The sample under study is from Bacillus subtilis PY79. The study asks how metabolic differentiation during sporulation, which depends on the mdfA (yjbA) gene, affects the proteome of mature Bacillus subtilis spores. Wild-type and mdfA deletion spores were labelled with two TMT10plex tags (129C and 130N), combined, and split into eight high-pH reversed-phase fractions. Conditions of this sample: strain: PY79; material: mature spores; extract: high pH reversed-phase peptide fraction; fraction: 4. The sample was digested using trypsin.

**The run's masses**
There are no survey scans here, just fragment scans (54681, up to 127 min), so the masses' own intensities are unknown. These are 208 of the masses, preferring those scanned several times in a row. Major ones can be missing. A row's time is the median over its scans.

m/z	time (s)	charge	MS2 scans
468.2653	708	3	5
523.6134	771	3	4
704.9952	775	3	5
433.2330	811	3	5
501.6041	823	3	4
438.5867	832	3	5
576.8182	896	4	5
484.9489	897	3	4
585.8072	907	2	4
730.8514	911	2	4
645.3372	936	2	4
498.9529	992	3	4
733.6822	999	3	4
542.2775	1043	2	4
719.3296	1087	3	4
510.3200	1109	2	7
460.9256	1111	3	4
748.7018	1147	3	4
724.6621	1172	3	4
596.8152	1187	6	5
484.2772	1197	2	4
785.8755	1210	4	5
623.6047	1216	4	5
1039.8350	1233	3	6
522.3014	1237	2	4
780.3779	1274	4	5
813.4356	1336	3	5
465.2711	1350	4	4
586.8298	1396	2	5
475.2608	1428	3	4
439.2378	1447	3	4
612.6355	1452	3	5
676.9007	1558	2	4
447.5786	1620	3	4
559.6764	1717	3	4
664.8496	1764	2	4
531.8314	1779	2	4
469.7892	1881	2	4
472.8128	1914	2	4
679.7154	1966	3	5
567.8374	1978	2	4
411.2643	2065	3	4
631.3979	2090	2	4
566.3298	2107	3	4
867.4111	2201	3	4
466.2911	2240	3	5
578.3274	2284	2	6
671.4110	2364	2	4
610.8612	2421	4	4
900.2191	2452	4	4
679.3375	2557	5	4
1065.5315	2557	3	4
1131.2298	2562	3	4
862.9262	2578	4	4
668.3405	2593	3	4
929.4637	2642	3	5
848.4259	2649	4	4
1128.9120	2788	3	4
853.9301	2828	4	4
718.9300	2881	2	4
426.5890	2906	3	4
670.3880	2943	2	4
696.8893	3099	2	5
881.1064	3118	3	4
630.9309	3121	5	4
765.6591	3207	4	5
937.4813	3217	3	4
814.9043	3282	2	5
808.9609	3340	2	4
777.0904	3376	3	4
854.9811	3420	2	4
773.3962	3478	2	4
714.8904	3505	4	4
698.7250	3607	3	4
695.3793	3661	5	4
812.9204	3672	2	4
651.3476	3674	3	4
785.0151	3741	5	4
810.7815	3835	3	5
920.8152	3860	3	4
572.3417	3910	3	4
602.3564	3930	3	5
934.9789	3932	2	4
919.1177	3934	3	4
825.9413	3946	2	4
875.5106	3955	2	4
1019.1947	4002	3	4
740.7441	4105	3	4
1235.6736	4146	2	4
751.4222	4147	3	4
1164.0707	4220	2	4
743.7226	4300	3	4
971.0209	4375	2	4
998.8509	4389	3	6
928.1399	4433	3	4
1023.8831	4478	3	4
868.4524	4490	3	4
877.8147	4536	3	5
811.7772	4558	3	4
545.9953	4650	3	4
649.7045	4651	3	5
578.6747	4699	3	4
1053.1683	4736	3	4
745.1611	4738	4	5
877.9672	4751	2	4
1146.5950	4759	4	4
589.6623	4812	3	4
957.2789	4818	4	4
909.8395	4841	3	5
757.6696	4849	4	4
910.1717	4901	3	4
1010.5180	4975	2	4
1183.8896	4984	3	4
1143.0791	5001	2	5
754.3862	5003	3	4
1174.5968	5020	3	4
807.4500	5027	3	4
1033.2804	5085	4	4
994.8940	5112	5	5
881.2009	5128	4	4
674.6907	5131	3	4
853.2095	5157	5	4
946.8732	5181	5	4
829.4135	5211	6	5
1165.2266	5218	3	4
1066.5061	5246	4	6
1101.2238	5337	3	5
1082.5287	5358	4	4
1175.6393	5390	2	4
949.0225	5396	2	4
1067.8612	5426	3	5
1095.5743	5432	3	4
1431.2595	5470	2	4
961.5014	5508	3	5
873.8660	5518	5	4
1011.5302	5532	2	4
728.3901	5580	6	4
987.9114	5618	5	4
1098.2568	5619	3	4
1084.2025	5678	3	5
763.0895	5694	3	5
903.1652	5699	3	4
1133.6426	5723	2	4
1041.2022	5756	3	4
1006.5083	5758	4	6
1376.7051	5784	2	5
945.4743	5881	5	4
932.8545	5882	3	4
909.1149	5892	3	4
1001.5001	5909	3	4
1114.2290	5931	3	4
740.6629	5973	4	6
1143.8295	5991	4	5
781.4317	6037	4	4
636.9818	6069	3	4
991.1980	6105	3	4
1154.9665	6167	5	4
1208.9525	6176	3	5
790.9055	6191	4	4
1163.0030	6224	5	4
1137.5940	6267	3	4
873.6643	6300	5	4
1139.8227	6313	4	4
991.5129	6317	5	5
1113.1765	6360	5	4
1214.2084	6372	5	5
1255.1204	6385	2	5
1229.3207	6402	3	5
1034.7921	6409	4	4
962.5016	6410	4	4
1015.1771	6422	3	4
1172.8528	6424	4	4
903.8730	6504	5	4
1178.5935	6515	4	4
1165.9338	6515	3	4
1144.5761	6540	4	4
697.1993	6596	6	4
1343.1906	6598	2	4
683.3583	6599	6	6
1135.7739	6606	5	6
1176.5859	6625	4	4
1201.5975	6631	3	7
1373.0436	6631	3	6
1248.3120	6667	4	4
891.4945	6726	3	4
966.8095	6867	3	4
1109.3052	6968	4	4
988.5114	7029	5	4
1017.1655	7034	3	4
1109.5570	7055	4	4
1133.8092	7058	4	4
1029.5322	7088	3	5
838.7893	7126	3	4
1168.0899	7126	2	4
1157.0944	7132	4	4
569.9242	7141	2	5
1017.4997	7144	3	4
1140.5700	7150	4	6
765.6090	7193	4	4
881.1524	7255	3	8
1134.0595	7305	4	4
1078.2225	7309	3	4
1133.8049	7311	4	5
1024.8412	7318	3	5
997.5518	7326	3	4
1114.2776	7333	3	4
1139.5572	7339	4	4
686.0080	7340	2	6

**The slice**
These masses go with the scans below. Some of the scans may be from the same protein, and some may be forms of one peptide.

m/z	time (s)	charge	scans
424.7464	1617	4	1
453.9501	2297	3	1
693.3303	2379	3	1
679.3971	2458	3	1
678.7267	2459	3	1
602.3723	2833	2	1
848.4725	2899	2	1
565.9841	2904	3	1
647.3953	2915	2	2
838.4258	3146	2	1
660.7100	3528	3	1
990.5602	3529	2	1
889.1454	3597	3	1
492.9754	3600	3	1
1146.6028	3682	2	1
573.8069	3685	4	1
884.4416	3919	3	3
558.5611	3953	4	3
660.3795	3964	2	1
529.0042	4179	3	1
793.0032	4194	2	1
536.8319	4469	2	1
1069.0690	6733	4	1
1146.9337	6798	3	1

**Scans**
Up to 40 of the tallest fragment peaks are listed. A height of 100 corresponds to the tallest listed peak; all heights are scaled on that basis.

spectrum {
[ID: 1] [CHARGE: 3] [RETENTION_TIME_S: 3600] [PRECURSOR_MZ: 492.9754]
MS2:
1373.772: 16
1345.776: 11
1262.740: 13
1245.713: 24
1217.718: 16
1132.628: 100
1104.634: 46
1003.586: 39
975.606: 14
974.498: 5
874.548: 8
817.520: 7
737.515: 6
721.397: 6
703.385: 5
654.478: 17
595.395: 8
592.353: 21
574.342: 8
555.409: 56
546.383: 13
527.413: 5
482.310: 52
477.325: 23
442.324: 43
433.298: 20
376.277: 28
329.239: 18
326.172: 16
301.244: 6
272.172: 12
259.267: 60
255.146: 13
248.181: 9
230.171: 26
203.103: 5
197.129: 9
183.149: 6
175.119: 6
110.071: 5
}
Annotated peaks: 230.171 intact tag, 301.244 a1, 329.239 b1, 376.277 y1, 442.324 b2, 477.325 y2, 527.413 a3, 555.409 b3, 574.342 y8 2+, 592.353 y3, 654.478 b4, 703.385 y4-H2O, 721.397 y4, 737.515 b5-H2O
Candidates, best first:
  (+229.16)-VLLVTEDTK(+229.16) with an M+1 precursor | 99%

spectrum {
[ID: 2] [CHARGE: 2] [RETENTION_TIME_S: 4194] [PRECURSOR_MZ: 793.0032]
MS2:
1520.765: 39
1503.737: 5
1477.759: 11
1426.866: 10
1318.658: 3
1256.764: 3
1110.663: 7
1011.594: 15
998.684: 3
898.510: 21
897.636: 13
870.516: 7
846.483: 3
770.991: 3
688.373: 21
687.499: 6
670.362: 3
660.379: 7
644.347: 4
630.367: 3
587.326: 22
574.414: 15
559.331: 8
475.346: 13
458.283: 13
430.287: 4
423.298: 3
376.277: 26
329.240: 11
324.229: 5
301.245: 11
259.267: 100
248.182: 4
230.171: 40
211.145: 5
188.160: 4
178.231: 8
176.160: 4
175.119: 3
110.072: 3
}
Annotated peaks: 211.145 int(PL), 230.171 intact tag, 301.245 a1, 324.229 int(PLI), 329.240 b1, 376.277 y1, 423.298 int(PLIV), 430.287 a2, 458.283 b2, 475.346 y2, 559.331 a3, 574.414 y3, 587.326 b3, 660.379 a4, 670.362 b4-H2O, 687.499 y4, 688.373 b4, 870.516 a6, 897.636 y6, 898.510 b6, 998.684 y7, 1011.594 b7, 1110.663 b8, 1256.764 y9
Candidates, best first:
  (+229.16)-VEETPLIVVK(+229.16) | 99%

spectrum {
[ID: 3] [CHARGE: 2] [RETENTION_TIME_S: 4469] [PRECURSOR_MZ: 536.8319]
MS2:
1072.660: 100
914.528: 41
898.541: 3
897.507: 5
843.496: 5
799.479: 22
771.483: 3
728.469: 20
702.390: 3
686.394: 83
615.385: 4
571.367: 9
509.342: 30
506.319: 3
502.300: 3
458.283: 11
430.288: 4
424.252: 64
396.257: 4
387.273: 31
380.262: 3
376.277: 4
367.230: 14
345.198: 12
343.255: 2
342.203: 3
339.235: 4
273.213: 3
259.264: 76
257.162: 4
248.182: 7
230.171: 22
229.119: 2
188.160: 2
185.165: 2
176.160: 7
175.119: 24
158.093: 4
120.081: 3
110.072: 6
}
Annotated peaks: 158.093 y1-NH3, 175.119 y1, 230.171 intact tag, 257.162 y2-NH3, 342.203 int(LLD), 345.198 b1, 387.273 y3, 430.288 a2, 458.283 b2, 502.300 y4, 571.367 b3, 615.385 y5, 686.394 b4, 728.469 y6, 771.483 a5, 799.479 b5, 898.541 b6, 1072.660 prec
Candidates, best first:
  (+229.16)-DLLDLVR | 99%

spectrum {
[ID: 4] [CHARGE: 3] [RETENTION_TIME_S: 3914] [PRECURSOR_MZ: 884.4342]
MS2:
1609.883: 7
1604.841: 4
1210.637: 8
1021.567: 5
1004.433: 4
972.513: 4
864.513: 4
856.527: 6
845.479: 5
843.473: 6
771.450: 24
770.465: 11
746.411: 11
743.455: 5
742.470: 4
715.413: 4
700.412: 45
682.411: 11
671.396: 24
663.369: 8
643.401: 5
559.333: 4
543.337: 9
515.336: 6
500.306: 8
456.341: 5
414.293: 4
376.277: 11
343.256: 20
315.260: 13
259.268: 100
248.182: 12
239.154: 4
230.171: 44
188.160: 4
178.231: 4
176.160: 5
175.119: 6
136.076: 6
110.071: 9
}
Annotated peaks: 175.119 y1, 230.171 intact tag, 515.336 y4, 682.411 b4-CH4SO, 715.413 y6, 746.411 b4, 843.473 y7, 845.479 b5, 972.513 y8
Candidates, best first:
  (+229.16)-M(+15.99)QLQVM(+15.99)NSPFNQEQAELLNR | 90%

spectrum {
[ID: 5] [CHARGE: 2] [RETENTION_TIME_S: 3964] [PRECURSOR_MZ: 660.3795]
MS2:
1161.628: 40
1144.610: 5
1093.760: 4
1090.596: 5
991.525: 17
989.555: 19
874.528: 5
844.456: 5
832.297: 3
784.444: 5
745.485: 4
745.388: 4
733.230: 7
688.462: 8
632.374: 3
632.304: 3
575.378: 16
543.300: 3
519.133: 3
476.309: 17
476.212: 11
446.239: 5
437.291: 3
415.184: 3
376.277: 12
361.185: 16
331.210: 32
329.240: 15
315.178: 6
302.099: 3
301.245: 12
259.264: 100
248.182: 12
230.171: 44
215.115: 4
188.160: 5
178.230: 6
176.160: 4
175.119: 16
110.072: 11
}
Annotated peaks: 175.119 y1, 215.115 y2-NH3, 230.171 intact tag, 301.245 a1, 302.099 int(GED), 329.240 b1, 331.210 y3, 415.184 int(LGED), 446.239 y4, 476.309 b2, 575.378 b3, 632.304 y6, 688.462 b4, 745.388 y7, 745.485 b5, 844.456 y8, 874.528 b6, 989.555 b7, 991.525 y9
Candidates, best first:
  (+229.16)-VFVLGEDVGR | 99%

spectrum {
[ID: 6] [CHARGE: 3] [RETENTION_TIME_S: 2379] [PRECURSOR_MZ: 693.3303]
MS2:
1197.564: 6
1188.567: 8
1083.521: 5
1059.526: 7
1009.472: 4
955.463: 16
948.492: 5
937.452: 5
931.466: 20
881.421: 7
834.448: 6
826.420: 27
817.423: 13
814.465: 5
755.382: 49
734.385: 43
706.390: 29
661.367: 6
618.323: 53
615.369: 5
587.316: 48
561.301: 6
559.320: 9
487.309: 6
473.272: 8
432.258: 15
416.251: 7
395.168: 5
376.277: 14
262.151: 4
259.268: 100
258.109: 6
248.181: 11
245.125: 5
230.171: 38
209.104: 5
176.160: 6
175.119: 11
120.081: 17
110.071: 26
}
Annotated peaks: 110.071 immonium H, 120.081 immonium F, 175.119 y1, 209.104 int(AH), 230.171 intact tag, 245.125 y2-NH3, 258.109 int(QE), 262.151 y2, 395.168 int(EAHG), 416.251 b1, 432.258 y4, 473.272 b2, 559.320 a3, 561.301 y5, 587.316 b3, 618.323 y6, 706.390 a4, 734.385 b4, 755.382 y7, 817.423 b5-CH4SO, 826.420 y8, 881.421 b5, 931.466 b6-CH4SO, 937.452 y9-H2O, 955.463 y9, 1059.526 b7-CH4SO, 1083.521 y10, 1188.567 b8-CH4SO, 1197.564 y11
Candidates, best first:
  (+229.16)-WGNFM(+15.99)NQEAHGEAVSR | 99%

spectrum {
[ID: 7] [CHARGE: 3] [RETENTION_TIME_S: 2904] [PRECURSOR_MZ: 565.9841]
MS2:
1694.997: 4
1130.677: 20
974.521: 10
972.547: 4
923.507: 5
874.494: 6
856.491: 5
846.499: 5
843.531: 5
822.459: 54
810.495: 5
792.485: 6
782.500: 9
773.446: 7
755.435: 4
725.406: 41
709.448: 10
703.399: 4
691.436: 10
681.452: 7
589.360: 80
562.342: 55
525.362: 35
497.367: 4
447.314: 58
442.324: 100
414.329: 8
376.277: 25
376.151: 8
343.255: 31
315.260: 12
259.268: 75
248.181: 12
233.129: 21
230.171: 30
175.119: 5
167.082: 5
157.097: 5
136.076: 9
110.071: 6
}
Annotated peaks: 136.076 immonium Y, 230.171 intact tag, 315.260 a1, 343.255 b1, 376.151 int(PYD), 376.277 y1, 414.329 a2, 442.324 b2, 447.314 y2, 525.362 b3-CH4SO, 562.342 y3, 589.360 b3, 709.448 b5-CH4SO, 725.406 y4, 755.435 b5-H2O, 773.446 b5, 810.495 b6-CH4SO, 822.459 y5, 846.499 a6, 856.491 b6-H2O, 874.494 b6, 923.507 y6
Candidates, best first:
  (+229.16)-IVM(+15.99)PSTPYDAK(+229.16) | 99%

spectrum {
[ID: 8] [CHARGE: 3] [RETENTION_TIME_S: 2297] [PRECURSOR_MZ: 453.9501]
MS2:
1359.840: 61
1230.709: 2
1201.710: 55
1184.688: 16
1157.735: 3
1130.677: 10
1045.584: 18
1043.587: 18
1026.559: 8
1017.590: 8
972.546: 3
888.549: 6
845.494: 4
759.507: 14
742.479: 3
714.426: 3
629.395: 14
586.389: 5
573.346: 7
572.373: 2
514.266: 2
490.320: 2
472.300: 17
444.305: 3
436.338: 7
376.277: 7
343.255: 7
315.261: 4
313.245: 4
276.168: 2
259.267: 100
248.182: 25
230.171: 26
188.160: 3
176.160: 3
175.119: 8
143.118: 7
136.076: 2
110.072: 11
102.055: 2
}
Annotated peaks: 102.055 immonium E, 175.119 y1, 230.171 intact tag, 315.261 a1, 343.255 b1, 444.305 a2, 472.300 b2, 572.373 y3-NH3, 573.346 a3, 629.395 y4-NH3, 714.426 b4, 742.479 y5-NH3, 759.507 y5, 888.549 y6, 1017.590 y7, 1359.840 prec
Candidates, best first:
  (+229.16)-LEELGGK(+229.16)R | 99%

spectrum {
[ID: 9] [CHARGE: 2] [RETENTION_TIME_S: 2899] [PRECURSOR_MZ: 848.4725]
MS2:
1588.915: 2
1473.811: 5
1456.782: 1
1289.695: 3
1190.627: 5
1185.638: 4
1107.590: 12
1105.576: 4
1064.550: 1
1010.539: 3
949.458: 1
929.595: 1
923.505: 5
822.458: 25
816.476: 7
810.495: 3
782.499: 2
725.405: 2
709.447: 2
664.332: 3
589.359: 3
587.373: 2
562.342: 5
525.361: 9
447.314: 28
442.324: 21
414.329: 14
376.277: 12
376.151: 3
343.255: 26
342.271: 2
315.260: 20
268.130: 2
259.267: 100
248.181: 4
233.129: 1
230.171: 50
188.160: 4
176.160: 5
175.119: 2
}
Same neutral mass as scan 7, in a different charge state and at about the same time. Recurring here: scan 7's b2, b3, y1, y2, y3, y4, y5 and y6.
Annotated peaks: 230.171 intact tag, 315.260 a1, 343.255 b1, 376.151 int(PYD), 376.277 y1, 414.329 a2, 442.324 b2, 447.314 y2, 525.361 b3-CH4SO, 562.342 y3, 589.359 b3, 709.447 b5-CH4SO, 725.405 y4, 810.495 b6-CH4SO, 816.476 prec-CH4SO 2+, 822.458 y5, 923.505 y6, 1010.539 y7, 1107.590 y8, 1185.638 b9-CH4SO, 1190.627 y9-CH4SO, 1289.695 y10-CH4SO
Candidates, best first:
  (+229.16)-IVM(+15.99)PSTPYDAK(+229.16) | 99%

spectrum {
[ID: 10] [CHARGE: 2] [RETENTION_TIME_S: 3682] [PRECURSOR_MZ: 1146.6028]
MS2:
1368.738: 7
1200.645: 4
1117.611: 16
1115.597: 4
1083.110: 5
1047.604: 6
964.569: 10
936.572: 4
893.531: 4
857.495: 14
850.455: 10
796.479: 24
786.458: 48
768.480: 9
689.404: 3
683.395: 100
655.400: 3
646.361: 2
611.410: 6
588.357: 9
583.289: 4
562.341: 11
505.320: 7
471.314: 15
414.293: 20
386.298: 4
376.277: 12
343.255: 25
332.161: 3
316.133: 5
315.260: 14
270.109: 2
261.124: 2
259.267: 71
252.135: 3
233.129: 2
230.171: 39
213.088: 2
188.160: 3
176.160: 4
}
Annotated peaks: 213.088 int(PD), 230.171 intact tag, 233.129 int(PY-CO), 261.124 int(PY), 270.109 int(GPD), 315.260 a1, 316.133 int(PAM(+15.99)), 332.161 int(PYA), 343.255 b1, 376.277 y1, 386.298 a2, 414.293 b2, 471.314 b3, 505.320 y2, 588.357 y3-CH4SO, 655.400 a5, 683.395 b5, 689.404 y4-CH4SO, 768.480 a6, 786.458 y5-CH4SO, 796.479 b6, 850.455 y5, 857.495 y6-CH4SO, 893.531 b7, 936.572 a8, 964.569 b8, 1047.604 b9-CH4SO, 1117.611 y8-CH4SO
Candidates, best first:
  (+229.16)-LAGPDIPAM(+15.99)PYAPTM(+15.99)EK(+229.16) | 99%

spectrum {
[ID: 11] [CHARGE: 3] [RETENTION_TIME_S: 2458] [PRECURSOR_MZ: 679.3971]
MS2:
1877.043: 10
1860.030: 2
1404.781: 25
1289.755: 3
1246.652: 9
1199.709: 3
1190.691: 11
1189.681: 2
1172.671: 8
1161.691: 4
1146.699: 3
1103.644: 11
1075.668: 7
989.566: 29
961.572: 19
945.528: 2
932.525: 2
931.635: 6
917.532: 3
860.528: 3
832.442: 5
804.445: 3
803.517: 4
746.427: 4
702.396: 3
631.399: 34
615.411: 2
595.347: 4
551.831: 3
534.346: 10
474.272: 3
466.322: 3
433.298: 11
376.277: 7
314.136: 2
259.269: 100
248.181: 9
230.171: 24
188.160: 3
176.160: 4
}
Annotated peaks: 230.171 intact tag, 314.136 int(DPT), 376.277 y1, 433.298 y2, 534.346 y3, 551.831 b6 2+, 595.347 b7 2+, 631.399 y4, 702.396 b9 2+, 746.427 y5, 860.528 b4, 932.525 y7, 961.572 a5, 989.566 b5, 1161.691 a7, 1189.681 b7, 1190.691 b7 isotope
Candidates, best first:
  (+229.16)-SK(+229.16)EGEISVDPTGK(+229.16) with an M+2 precursor | 99%

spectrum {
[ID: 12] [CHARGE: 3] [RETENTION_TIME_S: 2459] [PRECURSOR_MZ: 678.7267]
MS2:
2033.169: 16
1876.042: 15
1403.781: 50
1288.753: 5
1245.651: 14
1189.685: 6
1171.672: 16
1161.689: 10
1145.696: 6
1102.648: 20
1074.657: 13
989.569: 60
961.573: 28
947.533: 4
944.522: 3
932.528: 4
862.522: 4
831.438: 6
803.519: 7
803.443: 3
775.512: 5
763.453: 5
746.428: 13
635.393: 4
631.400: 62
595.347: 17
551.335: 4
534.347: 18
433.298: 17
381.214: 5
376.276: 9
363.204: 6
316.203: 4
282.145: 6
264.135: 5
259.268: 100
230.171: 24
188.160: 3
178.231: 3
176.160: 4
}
Annotated peaks: 230.171 intact tag, 316.203 y4 2+, 376.276 y1, 433.298 y2, 534.347 y3, 595.347 b7 2+, 631.400 y4, 746.428 y5, 775.512 a3, 932.528 y7, 961.573 a5, 989.569 b5, 1074.657 a6, 1102.648 b6, 1161.689 a7, 1171.672 b7-H2O, 1189.685 b7, 1288.753 b8, 1403.781 b9
Candidates, best first:
  (+229.16)-SK(+229.16)EGEISVDPTGK(+229.16) | 99%

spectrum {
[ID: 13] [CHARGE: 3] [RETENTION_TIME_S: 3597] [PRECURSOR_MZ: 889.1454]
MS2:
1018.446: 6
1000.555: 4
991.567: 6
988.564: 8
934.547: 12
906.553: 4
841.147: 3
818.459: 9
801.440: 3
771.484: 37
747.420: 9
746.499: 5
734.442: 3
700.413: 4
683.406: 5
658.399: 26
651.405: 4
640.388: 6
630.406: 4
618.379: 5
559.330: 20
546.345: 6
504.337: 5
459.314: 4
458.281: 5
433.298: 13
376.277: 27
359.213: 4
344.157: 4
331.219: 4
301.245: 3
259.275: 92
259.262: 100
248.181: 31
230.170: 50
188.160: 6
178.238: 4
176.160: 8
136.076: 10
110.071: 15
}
Annotated peaks: 136.076 immonium Y, 230.170 intact tag, 331.219 a1, 344.157 int(TGNA), 359.213 b1, 376.277 y1, 433.298 y2, 458.281 b2, 504.337 y3, 559.330 b3, 618.379 y4, 630.406 a4, 640.388 b4-H2O, 658.399 b4, 747.420 y5, 771.484 b5, 818.459 y6, 906.553 a6, 934.547 b6, 988.564 y8, 991.567 b7
Candidates, best first:
  (+229.16)-EVTVLYGSQTGNAQGLAENAGK(+229.16) | 99%

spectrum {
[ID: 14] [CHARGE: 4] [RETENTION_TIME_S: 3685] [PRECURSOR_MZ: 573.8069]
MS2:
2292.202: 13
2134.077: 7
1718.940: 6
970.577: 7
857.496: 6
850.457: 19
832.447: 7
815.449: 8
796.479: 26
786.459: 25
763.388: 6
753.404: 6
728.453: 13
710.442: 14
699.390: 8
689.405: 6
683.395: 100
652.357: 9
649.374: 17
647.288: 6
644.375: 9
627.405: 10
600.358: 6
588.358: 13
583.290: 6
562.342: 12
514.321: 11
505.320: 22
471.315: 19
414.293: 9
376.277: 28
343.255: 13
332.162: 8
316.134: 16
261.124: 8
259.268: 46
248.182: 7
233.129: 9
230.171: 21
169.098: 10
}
Same neutral mass as scan 10, in a different charge state and at about the same time. Shared peaks include scan 10's b1, b2, b3, b5, b6, y1, y2 and y5.
Annotated peaks: 169.098 int(PA), 230.171 intact tag, 233.129 int(PY-CO), 261.124 int(PY), 316.134 int(PAM(+15.99)), 332.162 int(PYA), 343.255 b1, 376.277 y1, 414.293 b2, 471.315 b3, 505.320 y2, 588.358 y3-CH4SO, 647.288 int(PAM(+15.99)PYA), 652.357 y3, 683.395 b5, 689.405 y4-CH4SO, 753.404 y4, 786.459 y5-CH4SO, 796.479 b6, 832.447 y5-H2O, 850.457 y5, 857.496 y6-CH4SO, 2292.202 prec
Candidates, best first:
  (+229.16)-LAGPDIPAM(+15.99)PYAPTM(+15.99)EK(+229.16) | 99%
Another precursor seems to contribute: (+229.16)-NAVITLEVSGEK(+229.16), charge 3, m/z 573.34; its peaks: 514.321 b3, 562.342 y3, 627.405 b4, 649.374 y4, 728.453 b5, 970.577 b7

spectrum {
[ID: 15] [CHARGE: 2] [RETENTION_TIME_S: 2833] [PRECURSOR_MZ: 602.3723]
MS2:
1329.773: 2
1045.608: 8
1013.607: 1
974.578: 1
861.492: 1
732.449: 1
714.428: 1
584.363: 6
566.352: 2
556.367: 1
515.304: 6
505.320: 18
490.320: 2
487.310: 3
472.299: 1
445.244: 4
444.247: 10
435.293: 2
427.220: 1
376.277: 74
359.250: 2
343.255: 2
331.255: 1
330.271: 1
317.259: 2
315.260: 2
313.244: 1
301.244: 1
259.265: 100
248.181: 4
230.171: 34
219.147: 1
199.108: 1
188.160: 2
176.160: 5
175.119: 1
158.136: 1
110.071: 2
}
Against scan 8, this peptide measures about 156.10 Da lighter. Recurring here: scan 8's b1, b2 and b4. Shifted by that mass: that scan's y6 to 732.449 (y5 here), y7 to 861.492 (y6 here).
Annotated peaks: 230.171 intact tag, 315.260 a1, 343.255 b1, 359.250 y1-NH3, 376.277 y1, 472.299 b2, 490.320 y3, 714.428 b4, 732.449 y5, 861.492 y6
Candidates, best first:
  (+229.16)-LEELGGK(+229.16) | 95%

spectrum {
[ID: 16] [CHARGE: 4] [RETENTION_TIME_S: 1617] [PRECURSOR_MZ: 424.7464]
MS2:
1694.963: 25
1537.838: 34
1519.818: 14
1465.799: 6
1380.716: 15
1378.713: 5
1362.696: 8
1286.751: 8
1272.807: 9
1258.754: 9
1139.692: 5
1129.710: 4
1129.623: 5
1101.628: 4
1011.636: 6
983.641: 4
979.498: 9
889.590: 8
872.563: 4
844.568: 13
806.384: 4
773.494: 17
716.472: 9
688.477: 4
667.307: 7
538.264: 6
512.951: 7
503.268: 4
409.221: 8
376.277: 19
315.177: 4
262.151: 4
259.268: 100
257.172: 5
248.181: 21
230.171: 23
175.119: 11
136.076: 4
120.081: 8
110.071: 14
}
Annotated peaks: 120.081 immonium F, 175.119 y1, 230.171 intact tag, 262.151 y2, 409.221 y3, 538.264 y4, 667.307 y5, 688.477 a2, 716.472 b2, 773.494 b3, 806.384 y6-NH3, 844.568 a4, 872.563 b4, 979.498 y8, 1011.636 b5-NH3, 1139.692 b6-H2O, 1258.754 a7, 1286.751 b7, 1694.963 prec
Candidates, best first:
  (+229.16)-K(+229.16)EGVREEFSR with an M+1 precursor | 99%

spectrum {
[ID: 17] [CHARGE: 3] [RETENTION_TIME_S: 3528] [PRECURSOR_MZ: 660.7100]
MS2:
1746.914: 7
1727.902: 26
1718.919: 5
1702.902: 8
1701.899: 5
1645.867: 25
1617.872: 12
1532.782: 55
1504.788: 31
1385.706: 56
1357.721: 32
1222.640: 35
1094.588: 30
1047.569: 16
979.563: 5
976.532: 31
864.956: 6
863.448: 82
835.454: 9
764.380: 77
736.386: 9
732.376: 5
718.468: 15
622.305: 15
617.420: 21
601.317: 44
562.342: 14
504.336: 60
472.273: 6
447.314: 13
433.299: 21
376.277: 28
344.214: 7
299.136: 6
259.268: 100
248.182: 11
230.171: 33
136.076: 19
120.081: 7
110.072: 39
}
Annotated peaks: 136.076 immonium Y, 230.171 intact tag, 344.214 b1, 376.277 y1, 447.314 y2, 472.273 b2, 504.336 y3, 601.317 b3, 617.420 y4, 718.468 y5, 736.386 a4, 764.380 b4, 835.454 a5, 863.448 b5, 976.532 b6, 1047.569 b7
Candidates, best first:
  (+229.16)-NQEYVLASQTLGAK(+229.16) | 99%

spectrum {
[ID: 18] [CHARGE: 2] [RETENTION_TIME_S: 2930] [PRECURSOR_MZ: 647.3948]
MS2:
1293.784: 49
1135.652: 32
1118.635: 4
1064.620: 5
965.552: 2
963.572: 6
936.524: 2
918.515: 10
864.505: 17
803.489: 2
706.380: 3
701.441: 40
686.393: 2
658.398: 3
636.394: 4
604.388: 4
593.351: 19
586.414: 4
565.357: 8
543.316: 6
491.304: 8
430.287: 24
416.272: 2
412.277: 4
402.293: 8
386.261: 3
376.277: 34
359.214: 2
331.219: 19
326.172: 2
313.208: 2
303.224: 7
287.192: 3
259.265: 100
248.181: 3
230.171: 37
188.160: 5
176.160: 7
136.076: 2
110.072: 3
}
Annotated peaks: 136.076 immonium Y, 230.171 intact tag, 303.224 a1, 326.172 int(PLD), 331.219 b1, 376.277 y1, 402.293 a2, 412.277 b2-H2O, 430.287 b2, 491.304 y2, 565.357 a3, 593.351 b3, 604.388 y3, 701.441 y4, 803.489 b5, 864.505 y5, 918.515 b6, 963.572 y6, 1293.784 prec
Candidates, best first:
  (+229.16)-TVYPLDK(+229.16) | 99%

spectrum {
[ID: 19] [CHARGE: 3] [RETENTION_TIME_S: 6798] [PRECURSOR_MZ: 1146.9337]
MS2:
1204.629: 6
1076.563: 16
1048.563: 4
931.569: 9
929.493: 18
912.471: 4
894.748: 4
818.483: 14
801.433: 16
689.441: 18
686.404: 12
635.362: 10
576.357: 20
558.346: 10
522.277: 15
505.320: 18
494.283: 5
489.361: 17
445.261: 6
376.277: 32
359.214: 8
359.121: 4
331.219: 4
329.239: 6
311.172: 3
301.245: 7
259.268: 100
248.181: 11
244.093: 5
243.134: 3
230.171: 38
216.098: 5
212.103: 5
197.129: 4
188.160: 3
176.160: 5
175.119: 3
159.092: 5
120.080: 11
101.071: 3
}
Annotated peaks: 101.071 immonium Q, 120.080 immonium F, 216.098 int(QS), 230.171 intact tag, 243.134 int(EL), 244.093 int(QN(+0.98)), 359.121 int(DDQ), 376.277 y1, 445.261 b2, 505.320 y2, 558.346 b3, 576.357 y3, 686.404 b4, 689.441 y4, 801.433 b5, 818.483 y5, 912.471 b6-NH3, 929.493 b6, 931.569 y6, 1048.563 a7, 1076.563 b7, 1204.629 b8
Candidates, best first:
  (+229.16)-NTLQN(+0.98)QFQSQIDDQIFDELLELAEK(+229.16) | 98%

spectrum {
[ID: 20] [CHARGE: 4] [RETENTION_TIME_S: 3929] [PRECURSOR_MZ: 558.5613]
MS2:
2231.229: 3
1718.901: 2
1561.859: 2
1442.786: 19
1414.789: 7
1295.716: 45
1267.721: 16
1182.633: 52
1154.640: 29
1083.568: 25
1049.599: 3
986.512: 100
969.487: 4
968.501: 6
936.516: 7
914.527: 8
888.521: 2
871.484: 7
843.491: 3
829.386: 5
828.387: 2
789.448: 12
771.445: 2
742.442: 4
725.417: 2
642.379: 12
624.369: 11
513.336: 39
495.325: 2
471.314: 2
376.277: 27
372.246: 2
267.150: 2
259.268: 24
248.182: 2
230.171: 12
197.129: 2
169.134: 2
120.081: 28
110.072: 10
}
Annotated peaks: 110.072 immonium H, 120.081 immonium F, 169.134 int(PV-CO), 197.129 int(PV), 230.171 intact tag, 372.246 b2, 376.277 y1, 471.314 b3, 495.325 y2-H2O, 513.336 y2, 624.369 y3-H2O, 642.379 y3, 725.417 b5-NH3, 742.442 b5, 789.448 y4, 843.491 a6, 871.484 b6, 936.516 y5, 968.501 b7-H2O, 969.487 b7-NH3, 986.512 b7, 1049.599 y6, 1083.568 b8, 1154.640 a9, 1182.633 b9, 1267.721 a10, 1295.716 b10, 1414.789 a11, 1442.786 b11, 1718.901 b13, 2231.229 prec
Candidates, best first:
  (+229.16)-AAVRDEDPVLFFEHK(+229.16) | 99%

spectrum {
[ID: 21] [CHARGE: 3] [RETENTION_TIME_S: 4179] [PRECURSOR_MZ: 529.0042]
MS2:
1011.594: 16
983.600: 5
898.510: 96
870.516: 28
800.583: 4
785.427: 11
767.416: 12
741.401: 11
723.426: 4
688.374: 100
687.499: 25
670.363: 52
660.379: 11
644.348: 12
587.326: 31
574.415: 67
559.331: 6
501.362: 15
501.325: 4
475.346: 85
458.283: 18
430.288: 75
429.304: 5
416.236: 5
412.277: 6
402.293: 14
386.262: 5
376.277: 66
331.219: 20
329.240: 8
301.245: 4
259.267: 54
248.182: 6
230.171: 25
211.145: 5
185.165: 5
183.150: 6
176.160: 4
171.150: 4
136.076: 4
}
Same neutral mass as scan 2, in a different charge state and at about the same time. The peaks in common include scan 2's b3, b4, b6, b7, y1, y2, y3 and y4.
Annotated peaks: 183.150 int(PL-CO), 211.145 int(PL), 230.171 intact tag, 301.245 a1, 329.240 b1, 376.277 y1, 430.288 a2, 458.283 b2, 475.346 y2, 559.331 a3, 574.415 y3, 587.326 b3, 660.379 a4, 670.363 b4-H2O, 687.499 y4, 688.374 b4, 767.416 b5-H2O, 785.427 b5, 800.583 y5, 870.516 a6, 898.510 b6, 983.600 a7, 1011.594 b7
Candidates, best first:
  (+229.16)-VEETPLIVVK(+229.16) | 99%

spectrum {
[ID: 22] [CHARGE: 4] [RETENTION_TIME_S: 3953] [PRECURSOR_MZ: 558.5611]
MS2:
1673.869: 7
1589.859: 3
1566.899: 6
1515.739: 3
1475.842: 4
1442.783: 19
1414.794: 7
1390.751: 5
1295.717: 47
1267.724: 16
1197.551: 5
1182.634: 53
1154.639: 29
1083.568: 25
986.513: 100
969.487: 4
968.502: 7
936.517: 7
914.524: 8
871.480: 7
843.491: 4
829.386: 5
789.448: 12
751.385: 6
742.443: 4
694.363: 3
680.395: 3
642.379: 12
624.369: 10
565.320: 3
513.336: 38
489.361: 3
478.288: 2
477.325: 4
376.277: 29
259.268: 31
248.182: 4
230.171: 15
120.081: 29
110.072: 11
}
The same precursor as scan 20 and at about the same time. The peaks in common include scan 20's b9, b10, b11, y1, y2, y3, y4 and y5.
Annotated peaks: 110.072 immonium H, 120.081 immonium F, 230.171 intact tag, 376.277 y1, 513.336 y2, 624.369 y3-H2O, 642.379 y3, 742.443 b5, 789.448 y4, 843.491 a6, 871.480 b6, 936.517 y5, 968.502 b7-H2O, 969.487 b7-NH3, 986.513 b7, 1083.568 b8, 1154.639 a9, 1182.634 b9, 1267.724 a10, 1295.717 b10, 1414.794 a11, 1442.783 b11, 1589.859 b12
Candidates, best first:
  (+229.16)-AAVRDEDPVLFFEHK(+229.16) | 99%

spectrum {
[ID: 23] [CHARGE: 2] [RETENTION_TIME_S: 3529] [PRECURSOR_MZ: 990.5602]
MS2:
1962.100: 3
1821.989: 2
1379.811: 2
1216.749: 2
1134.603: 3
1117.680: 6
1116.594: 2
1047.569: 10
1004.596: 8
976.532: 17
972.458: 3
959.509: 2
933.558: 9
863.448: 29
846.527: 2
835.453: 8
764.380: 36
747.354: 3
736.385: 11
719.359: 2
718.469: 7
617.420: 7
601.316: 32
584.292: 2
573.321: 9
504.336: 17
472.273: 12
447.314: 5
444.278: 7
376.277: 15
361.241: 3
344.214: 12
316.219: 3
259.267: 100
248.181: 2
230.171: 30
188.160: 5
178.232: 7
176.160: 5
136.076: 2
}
The same neutral mass as scan 17, at another charge and at about the same time. Recurring here: that scan's b5, b6, b7, y1, y2, y3, y4 and y5.
Annotated peaks: 136.076 immonium Y, 230.171 intact tag, 316.219 a1, 344.214 b1, 376.277 y1, 444.278 a2, 447.314 y2, 472.273 b2, 504.336 y3, 573.321 a3, 584.292 b3-NH3, 601.316 b3, 617.420 y4, 718.469 y5, 736.385 a4, 747.354 b4-NH3, 764.380 b4, 835.453 a5, 846.527 y6, 863.448 b5, 933.558 y7, 959.509 b6-NH3, 976.532 b6, 1004.596 y8, 1047.569 b7, 1116.594 b8-H2O, 1117.680 y9, 1134.603 b8, 1216.749 y10, 1379.811 y11
Candidates, best first:
  (+229.16)-NQEYVLASQTLGAK(+229.16) | 99%

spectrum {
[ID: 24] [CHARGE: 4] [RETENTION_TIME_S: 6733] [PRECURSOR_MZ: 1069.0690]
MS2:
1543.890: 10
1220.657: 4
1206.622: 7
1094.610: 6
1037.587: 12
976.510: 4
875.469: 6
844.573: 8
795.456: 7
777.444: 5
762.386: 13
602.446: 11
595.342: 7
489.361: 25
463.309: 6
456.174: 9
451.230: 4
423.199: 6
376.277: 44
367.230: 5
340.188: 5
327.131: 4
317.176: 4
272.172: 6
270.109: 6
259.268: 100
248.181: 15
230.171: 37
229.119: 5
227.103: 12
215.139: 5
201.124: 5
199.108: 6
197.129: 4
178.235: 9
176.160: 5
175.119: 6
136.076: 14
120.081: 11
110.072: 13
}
Annotated peaks: 110.072 immonium H, 136.076 immonium Y, 230.171 intact tag, 270.109 int(PGD), 327.131 int(NDP), 340.188 int(PEL), 367.230 b1, 376.277 y1, 456.174 int(PEND), 489.361 y2, 595.342 b3, 602.446 y3, 777.444 b5-H2O, 795.456 b5, 844.573 y5, 1037.587 b7, 1094.610 b8, 1220.657 b10-H2O
Candidates, best first:
  (+229.16)-HVELSLEGSGLTYEPGDSLGVYPENDPELVELLLK(+229.16) with an M+3 precursor | 80%
  (+229.16)-HVELSLEGSGLTYEPGDSLGVYPEN(+0.98)DPELVELLLK(+229.16) with an M+2 precursor | 10%
Deamidation and a 13C precursor both add about 1 Da.

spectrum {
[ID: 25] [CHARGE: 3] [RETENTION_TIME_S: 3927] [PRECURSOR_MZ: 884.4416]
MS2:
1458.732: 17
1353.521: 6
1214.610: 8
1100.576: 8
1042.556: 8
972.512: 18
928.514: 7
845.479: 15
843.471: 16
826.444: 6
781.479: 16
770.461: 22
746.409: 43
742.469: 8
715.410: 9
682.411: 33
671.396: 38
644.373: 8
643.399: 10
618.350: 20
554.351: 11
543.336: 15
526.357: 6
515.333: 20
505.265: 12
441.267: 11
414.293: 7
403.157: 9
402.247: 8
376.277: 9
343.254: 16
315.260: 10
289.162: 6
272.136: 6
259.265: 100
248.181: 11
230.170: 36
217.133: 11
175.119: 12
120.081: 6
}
Same precursor as scan 4 and at about the same time. Shared peaks include that scan's b4, b5, y1, y4, y6, y7 and y8.
Annotated peaks: 120.081 immonium F, 175.119 y1, 230.170 intact tag, 272.136 y2-NH3, 289.162 y2, 402.247 y3, 441.267 b2-CH4SO, 505.265 b2, 515.333 y4, 554.351 b3-CH4SO, 618.350 b3, 644.373 y5, 682.411 b4-CH4SO, 715.410 y6, 746.409 b4, 781.479 b5-CH4SO, 826.444 y7-NH3, 843.471 y7, 845.479 b5, 928.514 b6-CH4SO, 972.512 y8, 1042.556 b7-CH4SO, 1100.576 y9, 1214.610 y10, 1458.732 y12
Candidates, best first:
  (+229.16)-M(+15.99)QLQVM(+15.99)NSPFNQEQAELLNR | 99%

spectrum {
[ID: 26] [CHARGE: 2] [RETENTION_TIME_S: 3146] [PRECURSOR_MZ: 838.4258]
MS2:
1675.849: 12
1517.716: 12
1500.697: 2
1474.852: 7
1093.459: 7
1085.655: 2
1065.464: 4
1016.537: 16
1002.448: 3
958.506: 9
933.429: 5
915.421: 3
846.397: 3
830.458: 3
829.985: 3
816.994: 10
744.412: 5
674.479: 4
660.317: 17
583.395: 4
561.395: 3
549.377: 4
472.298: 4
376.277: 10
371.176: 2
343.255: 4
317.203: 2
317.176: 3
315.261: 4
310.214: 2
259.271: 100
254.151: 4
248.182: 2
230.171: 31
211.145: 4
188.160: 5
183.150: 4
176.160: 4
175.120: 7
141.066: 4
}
Annotated peaks: 175.120 y1, 230.171 intact tag, 317.203 b1, 583.395 y5, 660.317 b4, 830.458 y7, 846.397 b5, 915.421 b6-H2O, 933.429 b6, 1016.537 y8, 1065.464 a7, 1093.459 b7, 1675.849 prec
Candidates, best first:
  (+229.16)-SNNDWSC(+57.02)PIVVR | 99%

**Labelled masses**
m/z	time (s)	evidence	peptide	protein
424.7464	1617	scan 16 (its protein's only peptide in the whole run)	(+229.16)-K(+229.16)EGVREEFSR with an M+1 precursor	nrdR (rests on one peptide)
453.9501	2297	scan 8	(+229.16)-LEELGGK(+229.16)R	cysJ
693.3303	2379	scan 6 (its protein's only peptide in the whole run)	(+229.16)-WGNFM(+15.99)NQEAHGEAVSR	lgt (rests on one peptide)
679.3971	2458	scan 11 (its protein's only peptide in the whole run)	(+229.16)-SK(+229.16)EGEISVDPTGK(+229.16) with an M+2 precursor	ylxR (rests on one peptide)
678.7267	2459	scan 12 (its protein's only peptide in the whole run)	(+229.16)-SK(+229.16)EGEISVDPTGK(+229.16)	ylxR (rests on one peptide)
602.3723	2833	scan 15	(+229.16)-LEELGGK(+229.16)	cysJ
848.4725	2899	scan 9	(+229.16)-IVM(+15.99)PSTPYDAK(+229.16)	bfmBAB
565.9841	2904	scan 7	(+229.16)-IVM(+15.99)PSTPYDAK(+229.16)	bfmBAB
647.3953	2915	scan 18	(+229.16)-TVYPLDK(+229.16)	bfmBAB
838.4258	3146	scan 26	(+229.16)-SNNDWSC(+57.02)PIVVR	bfmBAB
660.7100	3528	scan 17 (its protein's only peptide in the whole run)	(+229.16)-NQEYVLASQTLGAK(+229.16)	oppC (rests on one peptide)
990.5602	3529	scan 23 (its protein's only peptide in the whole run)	(+229.16)-NQEYVLASQTLGAK(+229.16)	oppC (rests on one peptide)
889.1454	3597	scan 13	(+229.16)-EVTVLYGSQTGNAQGLAENAGK(+229.16)	cysJ
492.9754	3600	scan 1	(+229.16)-VLLVTEDTK(+229.16) with an M+1 precursor	bfmBAB
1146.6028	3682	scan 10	(+229.16)-LAGPDIPAM(+15.99)PYAPTM(+15.99)EK(+229.16)	bfmBAB
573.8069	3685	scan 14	(+229.16)-LAGPDIPAM(+15.99)PYAPTM(+15.99)EK(+229.16)	bfmBAB
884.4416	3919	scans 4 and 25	(+229.16)-M(+15.99)QLQVM(+15.99)NSPFNQEQAELLNR	cysJ
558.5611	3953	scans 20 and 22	(+229.16)-AAVRDEDPVLFFEHK(+229.16)	bfmBAB
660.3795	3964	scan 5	(+229.16)-VFVLGEDVGR	bfmBAB
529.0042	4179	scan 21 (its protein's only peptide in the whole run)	(+229.16)-VEETPLIVVK(+229.16)	nrdR (rests on one peptide)
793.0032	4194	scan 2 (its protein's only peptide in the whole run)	(+229.16)-VEETPLIVVK(+229.16)	nrdR (rests on one peptide)
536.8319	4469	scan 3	(+229.16)-DLLDLVR	cysJ
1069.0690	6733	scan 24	(+229.16)-HVELSLEGSGLTYEPGDSLGVYPENDPELVELLLK(+229.16) with an M+3 precursor (uncertain)	cysJ
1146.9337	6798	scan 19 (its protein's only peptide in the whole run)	(+229.16)-NTLQN(+0.98)QFQSQIDDQIFDELLELAEK(+229.16)	ylxR (rests on one peptide)

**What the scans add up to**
- Scans 1, 5, 7, 9, 10, 14, 18, 20, 22 and 26: 7 peptides of 2-oxoisovalerate dehydrogenase subunit beta (bfmBAB, P37941). These scans cover residues 24-33, 105-116, 145-155, 160-174, 238-244, 257-265 and 292-308 of its 327 residues.
- Scans 2, 16 and 21: 2 peptides of Transcriptional repressor NrdR (nrdR, Q45549). These scans cover residues 44-63 of its 152 residues.
- Scans 3, 4, 8, 13, 15, 24 and 25: 6 peptides of Sulfite reductase [NADPH] flavoprotein alpha-component (cysJ, O32214). These scans cover residues 1-20, 67-88, 176-183, 259-293 and 364-370 of its 605 residues.
- Scans 11, 12 and 19: 2 peptides of Uncharacterized protein YlxR (ylxR, P32728). These scans cover residues 30-42 and 64-88 of its 91 residues.